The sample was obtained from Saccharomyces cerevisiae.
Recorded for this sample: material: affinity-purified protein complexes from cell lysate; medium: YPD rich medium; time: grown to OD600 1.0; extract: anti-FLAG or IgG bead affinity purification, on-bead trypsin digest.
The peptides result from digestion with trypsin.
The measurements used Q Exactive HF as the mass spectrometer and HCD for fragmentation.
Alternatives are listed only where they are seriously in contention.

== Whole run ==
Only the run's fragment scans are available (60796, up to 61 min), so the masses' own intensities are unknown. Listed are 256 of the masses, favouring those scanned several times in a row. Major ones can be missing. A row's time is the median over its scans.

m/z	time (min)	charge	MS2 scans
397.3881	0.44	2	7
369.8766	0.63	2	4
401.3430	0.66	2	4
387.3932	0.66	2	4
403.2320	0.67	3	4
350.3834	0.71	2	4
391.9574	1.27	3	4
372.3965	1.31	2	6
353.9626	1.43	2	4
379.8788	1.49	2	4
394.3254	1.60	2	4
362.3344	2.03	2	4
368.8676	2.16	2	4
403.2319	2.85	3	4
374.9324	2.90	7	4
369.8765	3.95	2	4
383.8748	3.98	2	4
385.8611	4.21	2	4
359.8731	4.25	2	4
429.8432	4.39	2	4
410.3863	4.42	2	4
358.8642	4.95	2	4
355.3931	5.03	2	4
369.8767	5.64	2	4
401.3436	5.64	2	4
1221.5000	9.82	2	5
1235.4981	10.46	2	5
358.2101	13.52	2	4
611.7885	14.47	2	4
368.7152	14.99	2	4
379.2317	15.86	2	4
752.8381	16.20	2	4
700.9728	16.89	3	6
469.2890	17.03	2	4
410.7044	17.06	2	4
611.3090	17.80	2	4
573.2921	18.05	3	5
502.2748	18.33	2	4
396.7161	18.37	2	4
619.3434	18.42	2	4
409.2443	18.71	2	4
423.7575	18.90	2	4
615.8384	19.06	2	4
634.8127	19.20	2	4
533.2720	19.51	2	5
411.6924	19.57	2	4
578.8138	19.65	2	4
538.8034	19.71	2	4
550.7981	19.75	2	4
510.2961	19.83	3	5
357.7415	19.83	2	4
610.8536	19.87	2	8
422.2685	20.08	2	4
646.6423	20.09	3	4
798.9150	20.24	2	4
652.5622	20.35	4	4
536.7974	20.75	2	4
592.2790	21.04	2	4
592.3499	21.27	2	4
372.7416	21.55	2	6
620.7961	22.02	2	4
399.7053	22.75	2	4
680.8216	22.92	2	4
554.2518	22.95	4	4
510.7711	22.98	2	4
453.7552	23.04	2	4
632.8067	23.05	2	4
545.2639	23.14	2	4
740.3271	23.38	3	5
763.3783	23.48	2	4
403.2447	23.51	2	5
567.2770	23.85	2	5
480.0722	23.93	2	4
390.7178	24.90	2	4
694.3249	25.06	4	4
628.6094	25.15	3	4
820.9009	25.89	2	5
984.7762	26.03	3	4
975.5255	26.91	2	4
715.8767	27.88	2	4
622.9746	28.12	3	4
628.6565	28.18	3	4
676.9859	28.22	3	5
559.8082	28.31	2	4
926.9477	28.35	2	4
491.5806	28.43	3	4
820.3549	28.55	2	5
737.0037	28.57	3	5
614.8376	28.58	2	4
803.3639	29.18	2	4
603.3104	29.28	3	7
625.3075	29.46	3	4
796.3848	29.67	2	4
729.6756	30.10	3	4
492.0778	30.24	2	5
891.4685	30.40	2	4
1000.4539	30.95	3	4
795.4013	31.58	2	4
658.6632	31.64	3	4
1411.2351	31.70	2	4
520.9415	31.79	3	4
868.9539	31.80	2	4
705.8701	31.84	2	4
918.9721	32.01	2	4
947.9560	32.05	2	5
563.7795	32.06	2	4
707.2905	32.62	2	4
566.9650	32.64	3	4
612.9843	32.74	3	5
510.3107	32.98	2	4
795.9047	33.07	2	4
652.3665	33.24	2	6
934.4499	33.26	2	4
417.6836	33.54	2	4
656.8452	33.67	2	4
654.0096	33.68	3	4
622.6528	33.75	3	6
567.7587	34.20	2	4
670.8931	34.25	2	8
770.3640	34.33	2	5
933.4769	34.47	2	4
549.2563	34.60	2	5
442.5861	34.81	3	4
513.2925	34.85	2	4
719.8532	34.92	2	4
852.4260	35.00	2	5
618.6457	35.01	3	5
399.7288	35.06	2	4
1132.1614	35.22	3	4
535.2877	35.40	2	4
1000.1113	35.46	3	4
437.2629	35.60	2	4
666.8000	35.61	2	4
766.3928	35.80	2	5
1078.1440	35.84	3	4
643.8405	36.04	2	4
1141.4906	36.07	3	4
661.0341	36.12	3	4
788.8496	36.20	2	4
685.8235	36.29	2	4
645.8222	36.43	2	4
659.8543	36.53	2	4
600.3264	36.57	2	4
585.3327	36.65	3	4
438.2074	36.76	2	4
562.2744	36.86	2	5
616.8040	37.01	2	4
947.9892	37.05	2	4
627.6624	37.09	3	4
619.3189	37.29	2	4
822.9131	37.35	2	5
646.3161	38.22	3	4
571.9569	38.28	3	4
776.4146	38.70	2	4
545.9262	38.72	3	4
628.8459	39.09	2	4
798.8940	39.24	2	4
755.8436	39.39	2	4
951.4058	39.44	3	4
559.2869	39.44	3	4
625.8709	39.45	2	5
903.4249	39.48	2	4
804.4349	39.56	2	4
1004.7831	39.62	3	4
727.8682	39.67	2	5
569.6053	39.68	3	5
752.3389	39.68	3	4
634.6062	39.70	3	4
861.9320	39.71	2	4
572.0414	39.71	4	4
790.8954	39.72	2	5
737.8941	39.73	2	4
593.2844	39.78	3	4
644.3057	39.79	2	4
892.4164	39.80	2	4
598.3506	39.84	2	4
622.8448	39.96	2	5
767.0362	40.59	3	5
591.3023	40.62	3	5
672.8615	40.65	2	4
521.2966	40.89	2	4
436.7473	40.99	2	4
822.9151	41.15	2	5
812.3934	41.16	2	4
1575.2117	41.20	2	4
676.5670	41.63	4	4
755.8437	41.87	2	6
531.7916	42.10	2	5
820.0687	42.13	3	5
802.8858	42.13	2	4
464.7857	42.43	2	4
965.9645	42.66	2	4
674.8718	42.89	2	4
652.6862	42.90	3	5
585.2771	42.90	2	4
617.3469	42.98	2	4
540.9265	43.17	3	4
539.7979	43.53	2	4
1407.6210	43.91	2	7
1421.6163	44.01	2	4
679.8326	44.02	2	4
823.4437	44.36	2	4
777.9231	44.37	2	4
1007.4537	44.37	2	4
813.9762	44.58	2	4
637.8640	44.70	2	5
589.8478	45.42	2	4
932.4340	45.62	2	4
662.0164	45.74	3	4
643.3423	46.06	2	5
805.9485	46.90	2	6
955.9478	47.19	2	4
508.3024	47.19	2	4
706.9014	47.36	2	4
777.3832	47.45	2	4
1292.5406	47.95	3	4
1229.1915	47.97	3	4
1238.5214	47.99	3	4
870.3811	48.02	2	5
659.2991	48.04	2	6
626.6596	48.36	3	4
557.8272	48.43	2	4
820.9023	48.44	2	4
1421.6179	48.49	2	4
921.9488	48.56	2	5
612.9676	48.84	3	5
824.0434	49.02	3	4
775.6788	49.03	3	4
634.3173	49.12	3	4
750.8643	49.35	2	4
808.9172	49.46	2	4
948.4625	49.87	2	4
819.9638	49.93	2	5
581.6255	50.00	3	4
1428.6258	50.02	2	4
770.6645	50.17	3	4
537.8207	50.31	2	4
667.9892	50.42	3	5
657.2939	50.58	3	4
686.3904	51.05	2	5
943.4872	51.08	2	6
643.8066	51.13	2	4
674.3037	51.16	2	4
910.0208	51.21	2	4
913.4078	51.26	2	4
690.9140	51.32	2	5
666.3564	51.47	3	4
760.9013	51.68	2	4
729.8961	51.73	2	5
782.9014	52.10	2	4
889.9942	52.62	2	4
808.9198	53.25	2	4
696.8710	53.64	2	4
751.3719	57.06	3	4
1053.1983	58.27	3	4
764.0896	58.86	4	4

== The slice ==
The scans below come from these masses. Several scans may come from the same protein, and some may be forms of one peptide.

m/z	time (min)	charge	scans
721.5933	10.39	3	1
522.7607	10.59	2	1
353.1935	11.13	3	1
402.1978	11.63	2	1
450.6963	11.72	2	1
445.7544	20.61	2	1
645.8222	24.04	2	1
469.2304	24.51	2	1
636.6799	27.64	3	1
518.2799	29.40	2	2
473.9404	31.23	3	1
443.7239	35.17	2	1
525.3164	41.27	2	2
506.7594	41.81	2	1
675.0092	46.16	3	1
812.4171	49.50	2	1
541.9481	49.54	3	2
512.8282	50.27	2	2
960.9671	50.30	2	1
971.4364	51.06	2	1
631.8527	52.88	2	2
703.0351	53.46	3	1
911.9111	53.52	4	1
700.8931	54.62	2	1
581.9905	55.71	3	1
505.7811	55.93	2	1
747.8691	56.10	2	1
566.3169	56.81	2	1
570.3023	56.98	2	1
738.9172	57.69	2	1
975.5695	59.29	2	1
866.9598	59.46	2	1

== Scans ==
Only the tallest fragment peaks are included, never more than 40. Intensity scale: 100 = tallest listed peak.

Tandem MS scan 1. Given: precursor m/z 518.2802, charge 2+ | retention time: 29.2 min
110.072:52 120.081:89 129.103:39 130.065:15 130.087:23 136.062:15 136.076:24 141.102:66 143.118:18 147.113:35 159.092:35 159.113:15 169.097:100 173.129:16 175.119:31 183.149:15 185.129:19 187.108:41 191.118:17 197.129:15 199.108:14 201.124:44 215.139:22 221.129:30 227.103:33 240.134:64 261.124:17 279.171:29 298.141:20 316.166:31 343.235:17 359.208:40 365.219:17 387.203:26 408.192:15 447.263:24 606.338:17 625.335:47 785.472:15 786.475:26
Peak assignments:
147.11 → y1
365.22 → y3
625.34 → y5
169.10 → b2
298.14 → b3
129.10 → y1-H2O
130.09 → y1-NH3
201.12 → y2-NH3
141.10 → a2
408.19 → internal PYF
120.08 → immonium F
136.08 → immonium Y
Potential peptides:
  APEIPYFAK 98%

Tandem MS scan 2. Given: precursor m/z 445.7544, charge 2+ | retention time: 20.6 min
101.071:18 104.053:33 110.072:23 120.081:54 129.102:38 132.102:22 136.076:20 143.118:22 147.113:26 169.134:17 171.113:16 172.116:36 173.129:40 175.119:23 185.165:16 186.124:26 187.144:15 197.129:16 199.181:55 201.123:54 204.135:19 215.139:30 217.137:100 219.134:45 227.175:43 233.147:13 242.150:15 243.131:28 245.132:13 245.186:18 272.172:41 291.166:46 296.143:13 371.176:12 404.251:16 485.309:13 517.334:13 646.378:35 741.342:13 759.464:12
Peak assignments:
147.11 → y1
204.14 → y2
291.17 → y3
404.25 → y4
517.33 → y5
646.38 → y6
759.46 → y7
245.13 → b2
129.10 → y1-H2O
186.12 → y2-H2O
217.14 → a2
104.05 → immonium M
Potential peptides:
  MIELISGK 99%

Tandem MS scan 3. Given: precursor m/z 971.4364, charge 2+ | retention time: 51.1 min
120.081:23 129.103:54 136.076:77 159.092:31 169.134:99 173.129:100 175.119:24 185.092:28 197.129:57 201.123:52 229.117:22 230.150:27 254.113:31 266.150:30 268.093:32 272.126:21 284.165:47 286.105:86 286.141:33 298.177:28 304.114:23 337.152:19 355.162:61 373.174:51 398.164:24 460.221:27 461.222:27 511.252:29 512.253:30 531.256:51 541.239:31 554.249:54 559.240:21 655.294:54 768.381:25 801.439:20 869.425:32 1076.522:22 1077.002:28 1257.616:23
Peak assignments:
554.25 → y4
655.29 → y5
768.38 → y6
869.43 → y7
1257.62 → y11
304.11 → b3
286.11 → b3-H2O
355.16 → internal KDE-H2O
373.17 → internal KDE
136.08 → immonium Y
Potential peptides:
  DSTYSMSSTLTLTKDEY 90%

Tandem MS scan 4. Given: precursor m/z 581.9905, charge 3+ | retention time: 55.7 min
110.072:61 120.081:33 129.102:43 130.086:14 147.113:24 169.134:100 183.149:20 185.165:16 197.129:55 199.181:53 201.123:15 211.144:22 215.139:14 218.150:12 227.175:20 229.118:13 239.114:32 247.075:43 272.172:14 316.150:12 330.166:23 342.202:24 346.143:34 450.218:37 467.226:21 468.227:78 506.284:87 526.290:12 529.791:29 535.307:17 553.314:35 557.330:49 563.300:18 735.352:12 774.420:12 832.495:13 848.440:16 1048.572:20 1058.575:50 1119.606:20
Peak assignments:
147.11 → y1
218.15 → y2
557.33 → y5
832.50 → y7
1048.57 → y9
1119.61 → y10
774.42 → y14++
197.13 → b2
526.29 → b5
129.10 → y1-H2O
130.09 → y1-NH3
201.12 → y2-NH3
169.13 → a2
316.15 → internal TDV
330.17 → internal LTD
120.08 → immonium F
Potential peptides:
  PVLTDVATDFKPELAK 99%

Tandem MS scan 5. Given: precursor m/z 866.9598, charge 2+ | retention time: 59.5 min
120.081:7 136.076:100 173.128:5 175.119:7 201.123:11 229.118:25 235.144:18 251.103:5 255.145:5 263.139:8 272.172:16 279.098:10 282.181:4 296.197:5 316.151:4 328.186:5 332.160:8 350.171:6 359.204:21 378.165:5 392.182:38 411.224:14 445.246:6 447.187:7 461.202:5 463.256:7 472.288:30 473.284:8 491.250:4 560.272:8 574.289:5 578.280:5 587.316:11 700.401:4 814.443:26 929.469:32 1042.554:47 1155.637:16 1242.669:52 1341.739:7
Peak assignments:
175.12 → y1
272.17 → y2
359.20 → y3
472.29 → y4
587.32 → y5
700.40 → y6
814.44 → y7
929.47 → y8
1042.55 → y9
1155.64 → y10
1242.67 → y11
1341.74 → y12
229.12 → b2
392.18 → b3
491.25 → b4
578.28 → b5
255.15 → y2-NH3
560.27 → b5-H2O
201.12 → a2
463.26 → a4
235.14 → internal YV-CO
251.10 → internal DY-CO
263.14 → internal YV
279.10 → internal DY
316.15 → internal DLS
332.16 → internal YVS-H2O
350.17 → internal YVS
378.17 → internal DYV
136.08 → immonium Y
Potential peptides:
  LDYVSILDNLDLSPR 99%

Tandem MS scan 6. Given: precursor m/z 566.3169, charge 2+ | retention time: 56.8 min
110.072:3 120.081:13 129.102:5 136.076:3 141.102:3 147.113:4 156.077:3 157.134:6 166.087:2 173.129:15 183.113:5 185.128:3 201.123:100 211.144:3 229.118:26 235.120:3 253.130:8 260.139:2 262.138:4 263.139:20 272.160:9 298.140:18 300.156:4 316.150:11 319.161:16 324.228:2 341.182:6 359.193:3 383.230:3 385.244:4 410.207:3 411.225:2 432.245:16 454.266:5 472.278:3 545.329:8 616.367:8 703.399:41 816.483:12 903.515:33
Peak assignments:
147.11 → y1
262.14 → y2
319.16 → y3
432.25 → y4
545.33 → y5
616.37 → y6
703.40 → y7
816.48 → y8
903.52 → y9
229.12 → b2
316.15 → b3
129.10 → y1-H2O
298.14 → b3-H2O
411.23 → b4-H2O
201.12 → a2
157.13 → internal AL-CO
185.13 → internal AL
272.16 → internal ISA
359.19 → internal SISA
385.24 → internal ISAL
Potential peptides:
  DLSISALLGDK 99%

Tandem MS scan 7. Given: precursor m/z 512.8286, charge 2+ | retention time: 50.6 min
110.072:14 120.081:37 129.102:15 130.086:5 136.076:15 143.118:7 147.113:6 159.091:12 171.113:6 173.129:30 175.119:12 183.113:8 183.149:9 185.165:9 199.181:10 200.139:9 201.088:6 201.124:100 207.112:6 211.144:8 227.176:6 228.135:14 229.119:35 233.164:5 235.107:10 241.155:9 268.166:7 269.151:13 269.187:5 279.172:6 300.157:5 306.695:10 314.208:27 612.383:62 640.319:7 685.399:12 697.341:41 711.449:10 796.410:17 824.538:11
Peak assignments:
175.12 → y1
612.38 → y5
306.70 → y5++
711.45 → y6
824.54 → y7
201.12 → b2
314.21 → b3
183.11 → b2-H2O
173.13 → a2
183.15 → internal PI-CO
199.18 → internal LL-CO
200.14 → internal LN-CO
211.14 → internal PI
227.18 → internal LL
228.14 → internal LN
Potential peptides:
  SLLVPILNR 98%

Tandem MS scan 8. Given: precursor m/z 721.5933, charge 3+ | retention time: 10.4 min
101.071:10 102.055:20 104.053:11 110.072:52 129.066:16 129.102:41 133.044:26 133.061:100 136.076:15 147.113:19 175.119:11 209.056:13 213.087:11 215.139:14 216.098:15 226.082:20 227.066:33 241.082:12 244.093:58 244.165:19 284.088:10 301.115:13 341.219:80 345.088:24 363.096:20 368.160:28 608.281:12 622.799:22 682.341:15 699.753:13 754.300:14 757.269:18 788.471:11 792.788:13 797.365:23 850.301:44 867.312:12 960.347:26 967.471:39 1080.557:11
Peak assignments:
867.31 → y15++
960.35 → y17++
244.09 → b2
301.12 → b3
226.08 → b2-H2O
227.07 → b2-NH3
284.09 → b3-NH3
216.10 → a2
101.07 → immonium Q
102.06 → immonium E
104.05 → immonium M
110.07 → immonium H
Potential peptides:
  DQGEDEEEREGGDEHDDMA 60%

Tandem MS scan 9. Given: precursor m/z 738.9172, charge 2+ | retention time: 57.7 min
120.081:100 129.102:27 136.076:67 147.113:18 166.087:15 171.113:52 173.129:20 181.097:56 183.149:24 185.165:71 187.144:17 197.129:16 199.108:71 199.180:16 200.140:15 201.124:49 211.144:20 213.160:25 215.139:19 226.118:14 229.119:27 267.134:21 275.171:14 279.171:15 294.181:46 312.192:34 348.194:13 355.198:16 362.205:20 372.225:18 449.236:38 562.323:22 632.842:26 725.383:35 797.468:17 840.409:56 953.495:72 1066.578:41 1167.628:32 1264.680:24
Peak assignments:
147.11 → y1
275.17 → y3
362.21 → y4
449.24 → y5
562.32 → y6
725.38 → y7
840.41 → y8
953.50 → y9
1066.58 → y10
1167.63 → y11
1264.68 → y12
632.84 → y12++
213.16 → b2
129.10 → y1-H2O
200.14 → y2-H2O
201.12 → y2-NH3
185.17 → a2
171.11 → internal PT-CO
181.10 → internal PT-H2O
183.15 → internal LP-CO
187.14 → internal TI-CO
197.13 → internal TI-H2O
199.11 → internal PT
211.14 → internal LP
215.14 → internal TI
229.12 → internal LD
294.18 → internal LPT-H2O
312.19 → internal LPT
136.08 → immonium Y
Potential peptides:
  VLPTILDYLSSGAK 99%

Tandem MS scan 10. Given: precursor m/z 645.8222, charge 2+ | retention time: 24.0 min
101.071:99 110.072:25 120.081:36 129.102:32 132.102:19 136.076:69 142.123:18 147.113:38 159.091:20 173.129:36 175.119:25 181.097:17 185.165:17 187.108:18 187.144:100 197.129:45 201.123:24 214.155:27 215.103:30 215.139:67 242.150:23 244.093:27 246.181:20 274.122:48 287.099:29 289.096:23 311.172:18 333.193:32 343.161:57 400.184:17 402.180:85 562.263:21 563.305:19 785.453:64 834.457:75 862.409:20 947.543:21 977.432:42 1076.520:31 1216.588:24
Peak assignments:
147.11 → y1
333.19 → y2
562.26 → y4
862.41 → y7
977.43 → y8
215.14 → b2
129.10 → y1-H2O
197.13 → b2-H2O
187.14 → a2
159.09 → immonium W
Potential peptides:
  LTVDSNVNDWK 99%

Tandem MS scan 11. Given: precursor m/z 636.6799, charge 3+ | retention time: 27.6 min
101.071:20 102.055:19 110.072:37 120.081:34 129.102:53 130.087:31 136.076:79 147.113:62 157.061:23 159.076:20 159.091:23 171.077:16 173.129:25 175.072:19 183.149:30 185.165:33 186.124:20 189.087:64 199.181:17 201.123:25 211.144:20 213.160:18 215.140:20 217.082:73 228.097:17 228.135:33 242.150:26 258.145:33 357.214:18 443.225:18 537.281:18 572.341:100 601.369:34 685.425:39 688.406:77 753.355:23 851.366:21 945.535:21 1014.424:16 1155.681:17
Peak assignments:
147.11 → y1
601.37 → y6
688.41 → y7
945.54 → y10
1155.68 → y12
217.08 → b2
753.36 → b7
129.10 → y1-H2O
130.09 → y1-NH3
189.09 → a2
258.15 → internal LGS
101.07 → immonium Q
102.06 → immonium E
110.07 → immonium H
Potential peptides:
  SEIANHTPLGSLSGGQLVK 90%

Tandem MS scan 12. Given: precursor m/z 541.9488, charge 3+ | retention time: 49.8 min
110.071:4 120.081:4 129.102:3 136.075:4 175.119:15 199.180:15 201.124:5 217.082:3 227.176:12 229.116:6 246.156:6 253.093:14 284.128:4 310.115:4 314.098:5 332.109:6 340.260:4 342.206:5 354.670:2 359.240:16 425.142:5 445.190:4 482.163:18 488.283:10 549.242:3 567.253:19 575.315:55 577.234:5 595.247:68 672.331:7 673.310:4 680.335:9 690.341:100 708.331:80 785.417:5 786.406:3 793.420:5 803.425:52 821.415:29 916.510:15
Peak assignments:
175.12 → y1
246.16 → y2
359.24 → y3
488.28 → y4
575.32 → y5
690.34 → y6
803.43 → y7
916.51 → y8
253.09 → b2
310.12 → b3
425.14 → b4
482.16 → b5
595.25 → b6
708.33 → b7
354.67 → b7++
821.42 → b8
672.33 → y6-H2O
673.31 → y6-NH3
785.42 → y7-H2O
786.41 → y7-NH3
577.23 → b6-H2O
567.25 → a6
680.34 → a7
793.42 → a8
199.18 → internal IL-CO
217.08 → internal SE
227.18 → internal IL
314.10 → internal DSE-H2O
332.11 → internal DSE
340.26 → internal ILL
445.19 → internal IDSE
110.07 → immonium H
Potential peptides:
  DHGDGILLIDSEIAR 99%

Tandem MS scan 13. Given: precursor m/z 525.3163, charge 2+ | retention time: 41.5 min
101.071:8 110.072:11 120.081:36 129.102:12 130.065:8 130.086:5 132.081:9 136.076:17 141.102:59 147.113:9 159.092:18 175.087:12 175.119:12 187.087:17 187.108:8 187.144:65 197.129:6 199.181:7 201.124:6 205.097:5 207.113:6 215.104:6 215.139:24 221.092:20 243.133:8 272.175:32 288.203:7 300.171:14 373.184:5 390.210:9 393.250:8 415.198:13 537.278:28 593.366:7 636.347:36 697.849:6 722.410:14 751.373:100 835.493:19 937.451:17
Peak assignments:
147.11 → y1
393.25 → y3
593.37 → y5
722.41 → y6
835.49 → y7
215.14 → b2
129.10 → y1-H2O
130.09 → y1-NH3
197.13 → b2-H2O
187.14 → a2
120.08 → immonium F
Potential peptides:
  TLIETVFVK 99%

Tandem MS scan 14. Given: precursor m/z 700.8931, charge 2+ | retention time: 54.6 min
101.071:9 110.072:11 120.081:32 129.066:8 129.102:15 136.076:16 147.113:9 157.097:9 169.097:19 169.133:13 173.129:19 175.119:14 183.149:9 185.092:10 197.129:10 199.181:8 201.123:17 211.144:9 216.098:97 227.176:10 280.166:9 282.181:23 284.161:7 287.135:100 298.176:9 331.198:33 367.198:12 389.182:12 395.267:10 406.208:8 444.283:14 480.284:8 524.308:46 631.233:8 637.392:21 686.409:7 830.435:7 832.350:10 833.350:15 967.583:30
Peak assignments:
147.11 → y1
331.20 → y3
444.28 → y4
686.41 → y6
967.58 → y9
216.10 → b2
287.14 → b3
129.10 → y1-H2O
157.10 → internal PS-CO
169.10 → internal PA
183.15 → internal IP-CO
185.09 → internal PS
199.18 → internal IL-CO
211.14 → internal IP
227.18 → internal IL
280.17 → internal IPS-H2O
282.18 → internal PAI
298.18 → internal IPS
395.27 → internal PAIL
524.31 → internal PAILE
637.39 → internal PAILEI
120.08 → immonium F
Potential peptides:
  TNAFPAILEIPSK 99%

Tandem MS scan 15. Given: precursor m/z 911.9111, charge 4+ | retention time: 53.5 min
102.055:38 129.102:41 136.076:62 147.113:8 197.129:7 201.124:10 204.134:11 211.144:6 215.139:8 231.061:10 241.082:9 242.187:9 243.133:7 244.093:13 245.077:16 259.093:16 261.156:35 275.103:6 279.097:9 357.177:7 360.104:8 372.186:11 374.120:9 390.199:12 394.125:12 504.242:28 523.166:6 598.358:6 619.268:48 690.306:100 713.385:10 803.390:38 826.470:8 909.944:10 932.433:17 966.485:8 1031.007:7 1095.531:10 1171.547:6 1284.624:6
Peak assignments:
147.11 → y1
204.13 → y2
261.16 → y3
390.20 → y4
504.24 → y5
619.27 → y6
690.31 → y7
803.39 → y8
932.43 → y9
242.19 → b2
598.36 → b5
713.39 → b6
826.47 → b7
1171.55 → b10
1284.62 → b11
909.94 → b15++
966.49 → b16++
1031.01 → b17++
1095.53 → b18++
129.10 → y1-H2O
372.19 → y4-H2O
215.14 → internal LE-CO
231.06 → internal DD
241.08 → internal EE-H2O
243.13 → internal LE
244.09 → internal DQ
245.08 → internal DE
259.09 → internal EE
279.10 → internal YD
357.18 → internal DQL
360.10 → internal DDE
374.12 → internal DEE
394.13 → internal YDD
523.17 → internal EYDD
102.06 → immonium E
136.08 → immonium Y
Potential peptides:
  LKDQLDIDDDLKEYNLEEYDDEEIADNEGGK isolated at M+1 99%

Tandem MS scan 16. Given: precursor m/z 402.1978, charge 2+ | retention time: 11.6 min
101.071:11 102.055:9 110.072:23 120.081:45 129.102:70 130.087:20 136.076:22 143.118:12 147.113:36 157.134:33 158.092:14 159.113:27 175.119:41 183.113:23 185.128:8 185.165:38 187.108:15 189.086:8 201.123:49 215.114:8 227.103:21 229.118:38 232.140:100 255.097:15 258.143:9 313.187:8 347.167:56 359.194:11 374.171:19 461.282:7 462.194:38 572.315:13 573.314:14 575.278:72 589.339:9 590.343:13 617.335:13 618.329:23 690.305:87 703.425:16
Peak assignments:
175.12 → y1
232.14 → y2
347.17 → y3
462.19 → y4
575.28 → y5
690.31 → y6
229.12 → b2
158.09 → y1-NH3
215.11 → y2-NH3
201.12 → a2
Potential peptides:
  IDIDDGR 99%

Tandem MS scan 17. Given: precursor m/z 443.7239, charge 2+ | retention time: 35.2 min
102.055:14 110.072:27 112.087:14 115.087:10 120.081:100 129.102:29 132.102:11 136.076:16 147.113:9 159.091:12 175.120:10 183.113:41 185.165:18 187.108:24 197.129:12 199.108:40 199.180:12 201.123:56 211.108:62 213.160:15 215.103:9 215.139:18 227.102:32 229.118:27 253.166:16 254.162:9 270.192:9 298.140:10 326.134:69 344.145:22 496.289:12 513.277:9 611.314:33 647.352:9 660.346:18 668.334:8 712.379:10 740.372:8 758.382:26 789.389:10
Peak assignments:
132.10 → y1
496.29 → y4
758.38 → y6
229.12 → y2-NH3
740.37 → y6-H2O
110.07 → immonium H
120.08 → immonium F
Potential peptides:
  QDFIHNL 50%

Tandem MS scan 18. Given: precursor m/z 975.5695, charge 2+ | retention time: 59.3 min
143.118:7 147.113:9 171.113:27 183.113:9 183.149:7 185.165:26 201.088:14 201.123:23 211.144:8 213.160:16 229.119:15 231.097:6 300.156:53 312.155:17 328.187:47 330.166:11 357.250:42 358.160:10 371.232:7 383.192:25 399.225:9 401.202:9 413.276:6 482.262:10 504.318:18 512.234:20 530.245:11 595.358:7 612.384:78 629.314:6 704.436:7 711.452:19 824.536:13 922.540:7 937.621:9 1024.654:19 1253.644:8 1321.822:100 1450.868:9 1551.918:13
Against scan 7, the neutral mass is about 925.48 Da heavier. The peaks in common include scan 7's y5, y6 and y7.
Peak assignments:
612.38 → y5
711.45 → y6
824.54 → y7
937.62 → y8
1024.65 → y9
1321.82 → y12
1450.87 → y13
1551.92 → y14
171.11 → b2
300.16 → b3
399.23 → b4
629.31 → b6
595.36 → y5-NH3
504.32 → y9-NH3++
482.26 → b5-H2O
143.12 → a2
371.23 → a4
183.11 → internal VT-H2O
183.15 → internal PI-CO
185.17 → internal LV-CO
201.09 → internal AE
201.12 → internal VT
211.14 → internal PI
213.16 → internal LV
229.12 → internal EV
231.10 → internal TE
312.16 → internal EVT-H2O
330.17 → internal EVT
401.20 → internal AEVT
413.28 → internal SLLV
Potential peptides:
  VAEVTEPSLSLLVPILNR 99%

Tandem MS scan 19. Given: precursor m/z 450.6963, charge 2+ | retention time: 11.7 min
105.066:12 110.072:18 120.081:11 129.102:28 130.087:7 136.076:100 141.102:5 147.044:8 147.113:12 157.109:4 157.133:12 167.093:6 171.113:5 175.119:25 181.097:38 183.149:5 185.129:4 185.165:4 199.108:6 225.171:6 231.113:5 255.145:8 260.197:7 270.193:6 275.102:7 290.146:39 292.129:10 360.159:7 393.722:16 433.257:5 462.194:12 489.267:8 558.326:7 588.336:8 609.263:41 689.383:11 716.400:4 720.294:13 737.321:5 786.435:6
Peak assignments:
175.12 → y1
290.15 → y2
462.19 → y4
609.26 → y5
737.32 → y6
292.13 → b2
157.11 → y1-H2O
720.29 → y6-NH3
360.16 → y6-H2O++
275.10 → b2-NH3
120.08 → immonium F
136.08 → immonium Y
Potential peptides:
  YQFGDDR 99%

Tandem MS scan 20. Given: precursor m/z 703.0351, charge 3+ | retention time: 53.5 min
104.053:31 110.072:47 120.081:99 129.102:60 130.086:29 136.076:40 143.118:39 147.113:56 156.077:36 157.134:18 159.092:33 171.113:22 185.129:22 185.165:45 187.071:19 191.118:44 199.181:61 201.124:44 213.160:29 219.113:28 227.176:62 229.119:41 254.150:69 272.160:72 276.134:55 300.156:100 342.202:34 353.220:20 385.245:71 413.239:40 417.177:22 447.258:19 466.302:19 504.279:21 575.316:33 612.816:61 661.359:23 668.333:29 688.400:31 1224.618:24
Peak assignments:
147.11 → y1
447.26 → y4
661.36 → y6
1224.62 → y11
612.82 → y11++
187.07 → b2
300.16 → b3
413.24 → b4
129.10 → y1-H2O
130.09 → y1-NH3
668.33 → y12-H2O++
272.16 → a3
385.25 → a4
342.20 → internal DIL
110.07 → immonium H
Potential peptides:
  ADILLLDEPTN[Deamidated]HLDVSNVK 80%

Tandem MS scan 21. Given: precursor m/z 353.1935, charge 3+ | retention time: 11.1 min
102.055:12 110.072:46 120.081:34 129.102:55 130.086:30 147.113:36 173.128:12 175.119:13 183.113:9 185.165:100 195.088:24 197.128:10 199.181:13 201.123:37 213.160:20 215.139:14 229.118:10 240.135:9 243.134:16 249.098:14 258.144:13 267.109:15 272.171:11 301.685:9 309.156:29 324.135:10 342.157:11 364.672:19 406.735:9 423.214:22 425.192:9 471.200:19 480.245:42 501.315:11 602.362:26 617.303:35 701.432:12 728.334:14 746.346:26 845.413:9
Peak assignments:
147.11 → y1
480.25 → y4
617.30 → y5
309.16 → y5++
746.35 → y6
845.41 → y7
423.21 → y7++
213.16 → b2
129.10 → y1-H2O
130.09 → y1-NH3
258.14 → y2-H2O
728.33 → y6-H2O
364.67 → y6-H2O++
185.17 → a2
195.09 → internal HG
201.12 → internal VE-CO
229.12 → internal VE
249.10 → internal EH-H2O
267.11 → internal EH
342.16 → internal HGF
471.20 → internal EHGF
102.06 → immonium E
110.07 → immonium H
120.08 → immonium F
Potential peptides:
  VLVEHGFEK 99%

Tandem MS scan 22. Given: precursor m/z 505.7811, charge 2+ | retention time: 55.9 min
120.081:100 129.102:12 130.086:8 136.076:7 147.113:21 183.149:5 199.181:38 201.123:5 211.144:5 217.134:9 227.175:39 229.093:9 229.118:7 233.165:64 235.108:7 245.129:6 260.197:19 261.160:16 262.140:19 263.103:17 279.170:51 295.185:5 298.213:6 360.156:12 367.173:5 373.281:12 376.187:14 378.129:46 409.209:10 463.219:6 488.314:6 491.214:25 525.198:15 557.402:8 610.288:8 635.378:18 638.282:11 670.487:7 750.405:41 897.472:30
Peak assignments:
147.11 → y1
260.20 → y2
373.28 → y3
635.38 → y5
750.41 → y6
897.47 → y7
261.16 → b2
376.19 → b3
638.28 → b5
129.10 → y1-H2O
130.09 → y1-NH3
233.17 → a2
610.29 → a5
199.18 → internal LI-CO
201.12 → internal DL-CO
227.18 → internal LI
229.12 → internal DL
235.11 → internal FD-CO
263.10 → internal FD
378.13 → internal DFD
491.21 → internal DFDL
525.20 → internal FDFD
120.08 → immonium F
Potential peptides:
  IFDFDLIK 99%

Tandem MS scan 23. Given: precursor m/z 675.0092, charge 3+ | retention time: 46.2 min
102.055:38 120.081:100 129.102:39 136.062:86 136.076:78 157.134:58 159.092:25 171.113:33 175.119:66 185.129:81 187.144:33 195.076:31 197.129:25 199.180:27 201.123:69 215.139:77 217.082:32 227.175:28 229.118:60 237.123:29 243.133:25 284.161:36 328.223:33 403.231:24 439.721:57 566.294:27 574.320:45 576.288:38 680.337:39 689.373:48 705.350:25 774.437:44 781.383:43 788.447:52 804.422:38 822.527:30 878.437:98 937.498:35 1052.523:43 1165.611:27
Peak assignments:
175.12 → y1
403.23 → y3
566.29 → y4
680.34 → y5
781.38 → y6
878.44 → y7
439.72 → y7++
576.29 → b5
689.37 → b6
788.45 → b7
102.06 → immonium E
136.08 → immonium Y
Potential peptides:
  NNPHLLVLDEPTNYLDR 90%

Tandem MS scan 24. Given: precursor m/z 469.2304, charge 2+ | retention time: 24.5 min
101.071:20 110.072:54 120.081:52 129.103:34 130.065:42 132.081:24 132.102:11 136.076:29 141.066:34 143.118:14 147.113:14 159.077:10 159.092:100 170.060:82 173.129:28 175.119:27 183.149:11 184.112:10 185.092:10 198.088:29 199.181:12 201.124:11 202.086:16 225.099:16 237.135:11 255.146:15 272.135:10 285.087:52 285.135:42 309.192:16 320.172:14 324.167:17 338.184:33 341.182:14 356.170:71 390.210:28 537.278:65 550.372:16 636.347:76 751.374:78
Peak assignments:
175.12 → y1
390.21 → y3
537.28 → y4
636.35 → y5
751.37 → y6
272.14 → y2-NH3
120.08 → immonium F
159.09 → immonium W
Potential peptides:
  WDVFTNR 99%

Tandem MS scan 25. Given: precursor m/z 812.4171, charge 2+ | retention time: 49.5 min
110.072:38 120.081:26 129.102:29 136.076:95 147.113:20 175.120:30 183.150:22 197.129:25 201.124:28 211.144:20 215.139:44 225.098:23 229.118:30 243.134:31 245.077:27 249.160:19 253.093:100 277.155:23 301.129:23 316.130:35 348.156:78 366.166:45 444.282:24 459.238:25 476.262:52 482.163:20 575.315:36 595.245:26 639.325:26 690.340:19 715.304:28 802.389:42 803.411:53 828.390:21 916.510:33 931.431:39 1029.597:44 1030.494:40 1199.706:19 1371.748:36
Same neutral mass as scan 12, in a different charge state and at about the same time. Shared peaks include that scan's b2, b5, b6, y1, y5, y6 and y8.
Peak assignments:
175.12 → y1
575.32 → y5
690.34 → y6
916.51 → y8
1029.60 → y9
1199.71 → y11
1371.75 → y13
253.09 → b2
482.16 → b5
595.25 → b6
225.10 → a2
110.07 → immonium H
Potential peptides:
  DHGDGILLIDSEIAR 99%

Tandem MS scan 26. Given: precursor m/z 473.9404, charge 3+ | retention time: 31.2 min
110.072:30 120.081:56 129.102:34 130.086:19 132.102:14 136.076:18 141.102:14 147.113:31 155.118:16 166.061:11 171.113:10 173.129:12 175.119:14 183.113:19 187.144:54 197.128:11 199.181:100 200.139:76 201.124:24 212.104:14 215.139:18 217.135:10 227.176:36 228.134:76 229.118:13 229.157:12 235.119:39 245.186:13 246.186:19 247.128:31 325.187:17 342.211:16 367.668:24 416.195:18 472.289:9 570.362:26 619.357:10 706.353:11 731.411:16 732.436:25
Peak assignments:
147.11 → y1
570.36 → y5
228.13 → b2
325.19 → b3
129.10 → y1-H2O
130.09 → y1-NH3
229.16 → y2-NH3
200.14 → a2
110.07 → immonium H
120.08 → immonium F
Potential peptides:
  NIPHQFLPNIVK 45%

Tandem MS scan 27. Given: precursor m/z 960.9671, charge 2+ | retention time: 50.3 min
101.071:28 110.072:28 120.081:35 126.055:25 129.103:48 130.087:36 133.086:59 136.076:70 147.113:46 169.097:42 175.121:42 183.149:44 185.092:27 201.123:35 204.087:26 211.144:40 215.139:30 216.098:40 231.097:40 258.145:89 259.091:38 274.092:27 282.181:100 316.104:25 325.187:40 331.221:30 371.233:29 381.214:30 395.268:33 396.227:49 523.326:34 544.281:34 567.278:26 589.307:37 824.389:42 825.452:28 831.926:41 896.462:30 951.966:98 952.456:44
Peak assignments:
175.12 → y1
331.22 → y2
589.31 → y4
831.93 → y15++
896.46 → y16++
259.09 → b2
567.28 → b6-H2O
231.10 → a2
951.97 → precursor-H2O++
952.46 → precursor-NH3++
120.08 → immonium F
Potential peptides:
  EEIAAALESVGFDEERR 90%

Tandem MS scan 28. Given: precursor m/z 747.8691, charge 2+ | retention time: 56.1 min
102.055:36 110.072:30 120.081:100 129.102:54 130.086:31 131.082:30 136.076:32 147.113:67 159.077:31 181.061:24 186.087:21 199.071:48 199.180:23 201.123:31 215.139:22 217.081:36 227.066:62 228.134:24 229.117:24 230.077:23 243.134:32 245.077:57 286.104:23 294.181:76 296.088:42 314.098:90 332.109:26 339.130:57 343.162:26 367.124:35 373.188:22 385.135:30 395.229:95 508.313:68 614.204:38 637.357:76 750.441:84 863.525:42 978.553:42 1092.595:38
Peak assignments:
147.11 → y1
294.18 → y2
395.23 → y3
508.31 → y4
637.36 → y5
750.44 → y6
863.53 → y7
978.55 → y8
1092.60 → y9
245.08 → b2
332.11 → b3
129.10 → y1-H2O
130.09 → y1-NH3
227.07 → b2-H2O
314.10 → b3-H2O
385.14 → b4-H2O
614.20 → b6-H2O
102.06 → a1
217.08 → a2
131.08 → internal SA-CO
159.08 → internal SA
186.09 → internal AN
201.12 → internal DL-CO
215.14 → internal LT
229.12 → internal DL
230.08 → internal ND
243.13 → internal LE
343.16 → internal NDL
120.08 → immonium F
Potential peptides:
  EDSANDLLELTFK 99%

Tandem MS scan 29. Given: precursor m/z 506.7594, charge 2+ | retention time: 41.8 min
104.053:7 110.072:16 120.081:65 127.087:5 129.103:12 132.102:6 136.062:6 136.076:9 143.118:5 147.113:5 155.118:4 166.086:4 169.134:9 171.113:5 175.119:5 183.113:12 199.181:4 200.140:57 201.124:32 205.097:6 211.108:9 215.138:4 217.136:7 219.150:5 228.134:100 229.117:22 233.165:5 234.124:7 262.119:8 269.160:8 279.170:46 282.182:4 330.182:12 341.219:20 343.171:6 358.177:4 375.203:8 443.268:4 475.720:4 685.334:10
Peak assignments:
132.10 → y1
269.16 → y2
685.33 → y6
343.17 → y6++
229.12 → b2
211.11 → b2-H2O
201.12 → a2
104.05 → immonium M
110.07 → immonium H
Potential peptides:
  DIVPSMTHL 60%

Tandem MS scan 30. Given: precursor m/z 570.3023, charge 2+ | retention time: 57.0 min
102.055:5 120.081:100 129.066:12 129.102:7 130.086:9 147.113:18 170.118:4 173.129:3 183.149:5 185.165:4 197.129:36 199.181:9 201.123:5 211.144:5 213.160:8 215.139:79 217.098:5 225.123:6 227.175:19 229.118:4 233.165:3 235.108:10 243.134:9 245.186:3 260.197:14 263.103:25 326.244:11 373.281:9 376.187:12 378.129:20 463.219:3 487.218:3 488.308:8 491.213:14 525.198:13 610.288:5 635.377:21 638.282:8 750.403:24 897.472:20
Compared with scan 22, the neutral mass is about 129.04 Da heavier. The peaks in common include scan 22's y1, y2, y3, y5, y6 and y7.
Peak assignments:
147.11 → y1
260.20 → y2
373.28 → y3
488.31 → y4
635.38 → y5
750.40 → y6
897.47 → y7
243.13 → b2
129.10 → y1-H2O
130.09 → y1-NH3
225.12 → b2-H2O
487.22 → b4-H2O
102.06 → a1
215.14 → a2
199.18 → internal LI-CO
201.12 → internal DL-CO
227.18 → internal LI
229.12 → internal DL
235.11 → internal FD-CO
263.10 → internal FD
376.19 → internal IFD
378.13 → internal DFD
491.21 → internal DFDL
525.20 → internal FDFD
120.08 → immonium F
Potential peptides:
  EIFDFDLIK 99%

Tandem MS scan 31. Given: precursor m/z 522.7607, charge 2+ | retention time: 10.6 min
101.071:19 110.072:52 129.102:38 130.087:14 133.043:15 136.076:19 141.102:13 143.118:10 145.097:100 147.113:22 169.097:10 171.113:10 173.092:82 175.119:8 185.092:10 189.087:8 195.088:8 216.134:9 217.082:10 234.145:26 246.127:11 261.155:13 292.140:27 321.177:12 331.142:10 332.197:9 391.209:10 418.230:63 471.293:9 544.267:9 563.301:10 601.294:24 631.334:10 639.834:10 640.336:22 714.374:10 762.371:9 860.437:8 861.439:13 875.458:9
Peak assignments:
147.11 → y1
332.20 → y4
544.27 → y6
601.29 → y7
714.37 → y8
171.11 → b2
331.14 → b3
129.10 → y1-H2O
130.09 → y1-NH3
143.12 → a2
133.04 → immonium C(cam)
Potential peptides:
  VAC[Carbamidomethyl]LGPN[Deamidated]GAGK 95%

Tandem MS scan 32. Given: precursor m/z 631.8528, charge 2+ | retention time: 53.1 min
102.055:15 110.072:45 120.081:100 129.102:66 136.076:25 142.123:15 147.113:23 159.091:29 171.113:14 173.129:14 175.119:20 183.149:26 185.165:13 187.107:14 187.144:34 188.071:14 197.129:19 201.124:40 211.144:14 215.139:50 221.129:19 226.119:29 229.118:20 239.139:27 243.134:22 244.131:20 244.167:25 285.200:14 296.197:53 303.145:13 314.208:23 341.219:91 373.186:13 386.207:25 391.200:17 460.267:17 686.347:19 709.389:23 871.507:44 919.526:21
Peak assignments:
147.11 → y1
709.39 → y6
919.53 → y8
460.27 → y8++
243.13 → b2
129.10 → y1-H2O
102.06 → a1
215.14 → a2
120.08 → immonium F
Potential peptides:
  ELTPISQFLSK 60%

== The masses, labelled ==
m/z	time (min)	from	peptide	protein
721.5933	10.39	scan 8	DQGEDEEEREGGDEHDDMA (uncertain)	PWP1, if the peptide is right
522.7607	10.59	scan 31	VAC[Carbamidomethyl]LGPN[Deamidated]GAGK	NEW1
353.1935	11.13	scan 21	VLVEHGFEK	NEW1
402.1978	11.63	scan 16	IDIDDGR	NEW1
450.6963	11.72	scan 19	YQFGDDR	NEW1
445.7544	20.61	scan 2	MIELISGK	RET1
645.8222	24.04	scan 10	LTVDSNVNDWK	NEW1
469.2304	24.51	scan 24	WDVFTNR	PWP1
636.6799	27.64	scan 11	SEIANHTPLGSLSGGQLVK	NEW1
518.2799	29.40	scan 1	APEIPYFAK	PGM1
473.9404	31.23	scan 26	NIPHQFLPNIVK (only a guess)	GPD2, if the peptide is right
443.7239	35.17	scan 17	QDFIHNL (only a guess)	NEW1, if the peptide is right
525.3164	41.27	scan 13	TLIETVFVK	RPN9
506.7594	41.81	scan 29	DIVPSMTHL (uncertain)	RET1, if the peptide is right
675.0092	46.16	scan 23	NNPHLLVLDEPTNYLDR	NEW1
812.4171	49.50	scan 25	DHGDGILLIDSEIAR	RPN9
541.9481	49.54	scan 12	DHGDGILLIDSEIAR	RPN9
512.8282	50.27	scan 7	SLLVPILNR	NEW1
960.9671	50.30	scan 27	EEIAAALESVGFDEERR	NEW1
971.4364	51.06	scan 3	DSTYSMSSTLTLTKDEY	-
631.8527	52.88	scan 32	ELTPISQFLSK (uncertain)	NEW1, if the peptide is right
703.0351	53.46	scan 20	ADILLLDEPTN[Deamidated]HLDVSNVK (uncertain)	NEW1, if the peptide is right
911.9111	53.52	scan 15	LKDQLDIDDDLKEYNLEEYDDEEIADNEGGK isolated at M+1	PWP1
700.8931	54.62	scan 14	TNAFPAILEIPSK	VMA7
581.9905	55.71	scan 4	PVLTDVATDFKPELAK	NEW1
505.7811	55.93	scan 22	IFDFDLIK	PGM1 (or a close relative)
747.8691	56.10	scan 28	EDSANDLLELTFK	NEW1
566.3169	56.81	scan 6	DLSISALLGDK	RPN9
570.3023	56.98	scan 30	EIFDFDLIK	PGM1 (or a close relative)
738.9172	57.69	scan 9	VLPTILDYLSSGAK	NEW1
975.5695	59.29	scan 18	VAEVTEPSLSLLVPILNR	NEW1
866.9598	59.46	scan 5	LDYVSILDNLDLSPR	NEW1

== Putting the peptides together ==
- Scans 1, 22 and 30: 3 peptides of Phosphoglucomutase 1 (PGM1, P33401). These scans cover residues 200-208 and 320-328 of its 570 residues. 2 of the peptides could also come from a close relative.
- Scans 4, 5, 7, 9, 10, 11, 16, 18, 19, 21, 23, 27, 28 and 31: 14 peptides of [NU+] prion formation protein 1 (NEW1, Q08972). These scans cover residues 267-280, 296-308, 312-327, 334-348, 375-392, 515-525, 665-681, 842-852, 905-911, 933-939, 978-986, 1022-1040 and 1049-1065 of its 1196 residues. Scans 17, 20 and 32 may belong here too.
- Scans 6, 12, 13 and 25: 3 peptides of 26S proteasome regulatory subunit RPN9 (RPN9, Q04062). These scans cover residues 121-135, 216-226 and 295-303 of its 393 residues.
- Scans 15 and 24: 2 peptides of Periodic tryptophan protein 1 (PWP1, P21304). These scans cover residues 66-96 and 504-510 of its 576 residues. Scan 8 may belong here too.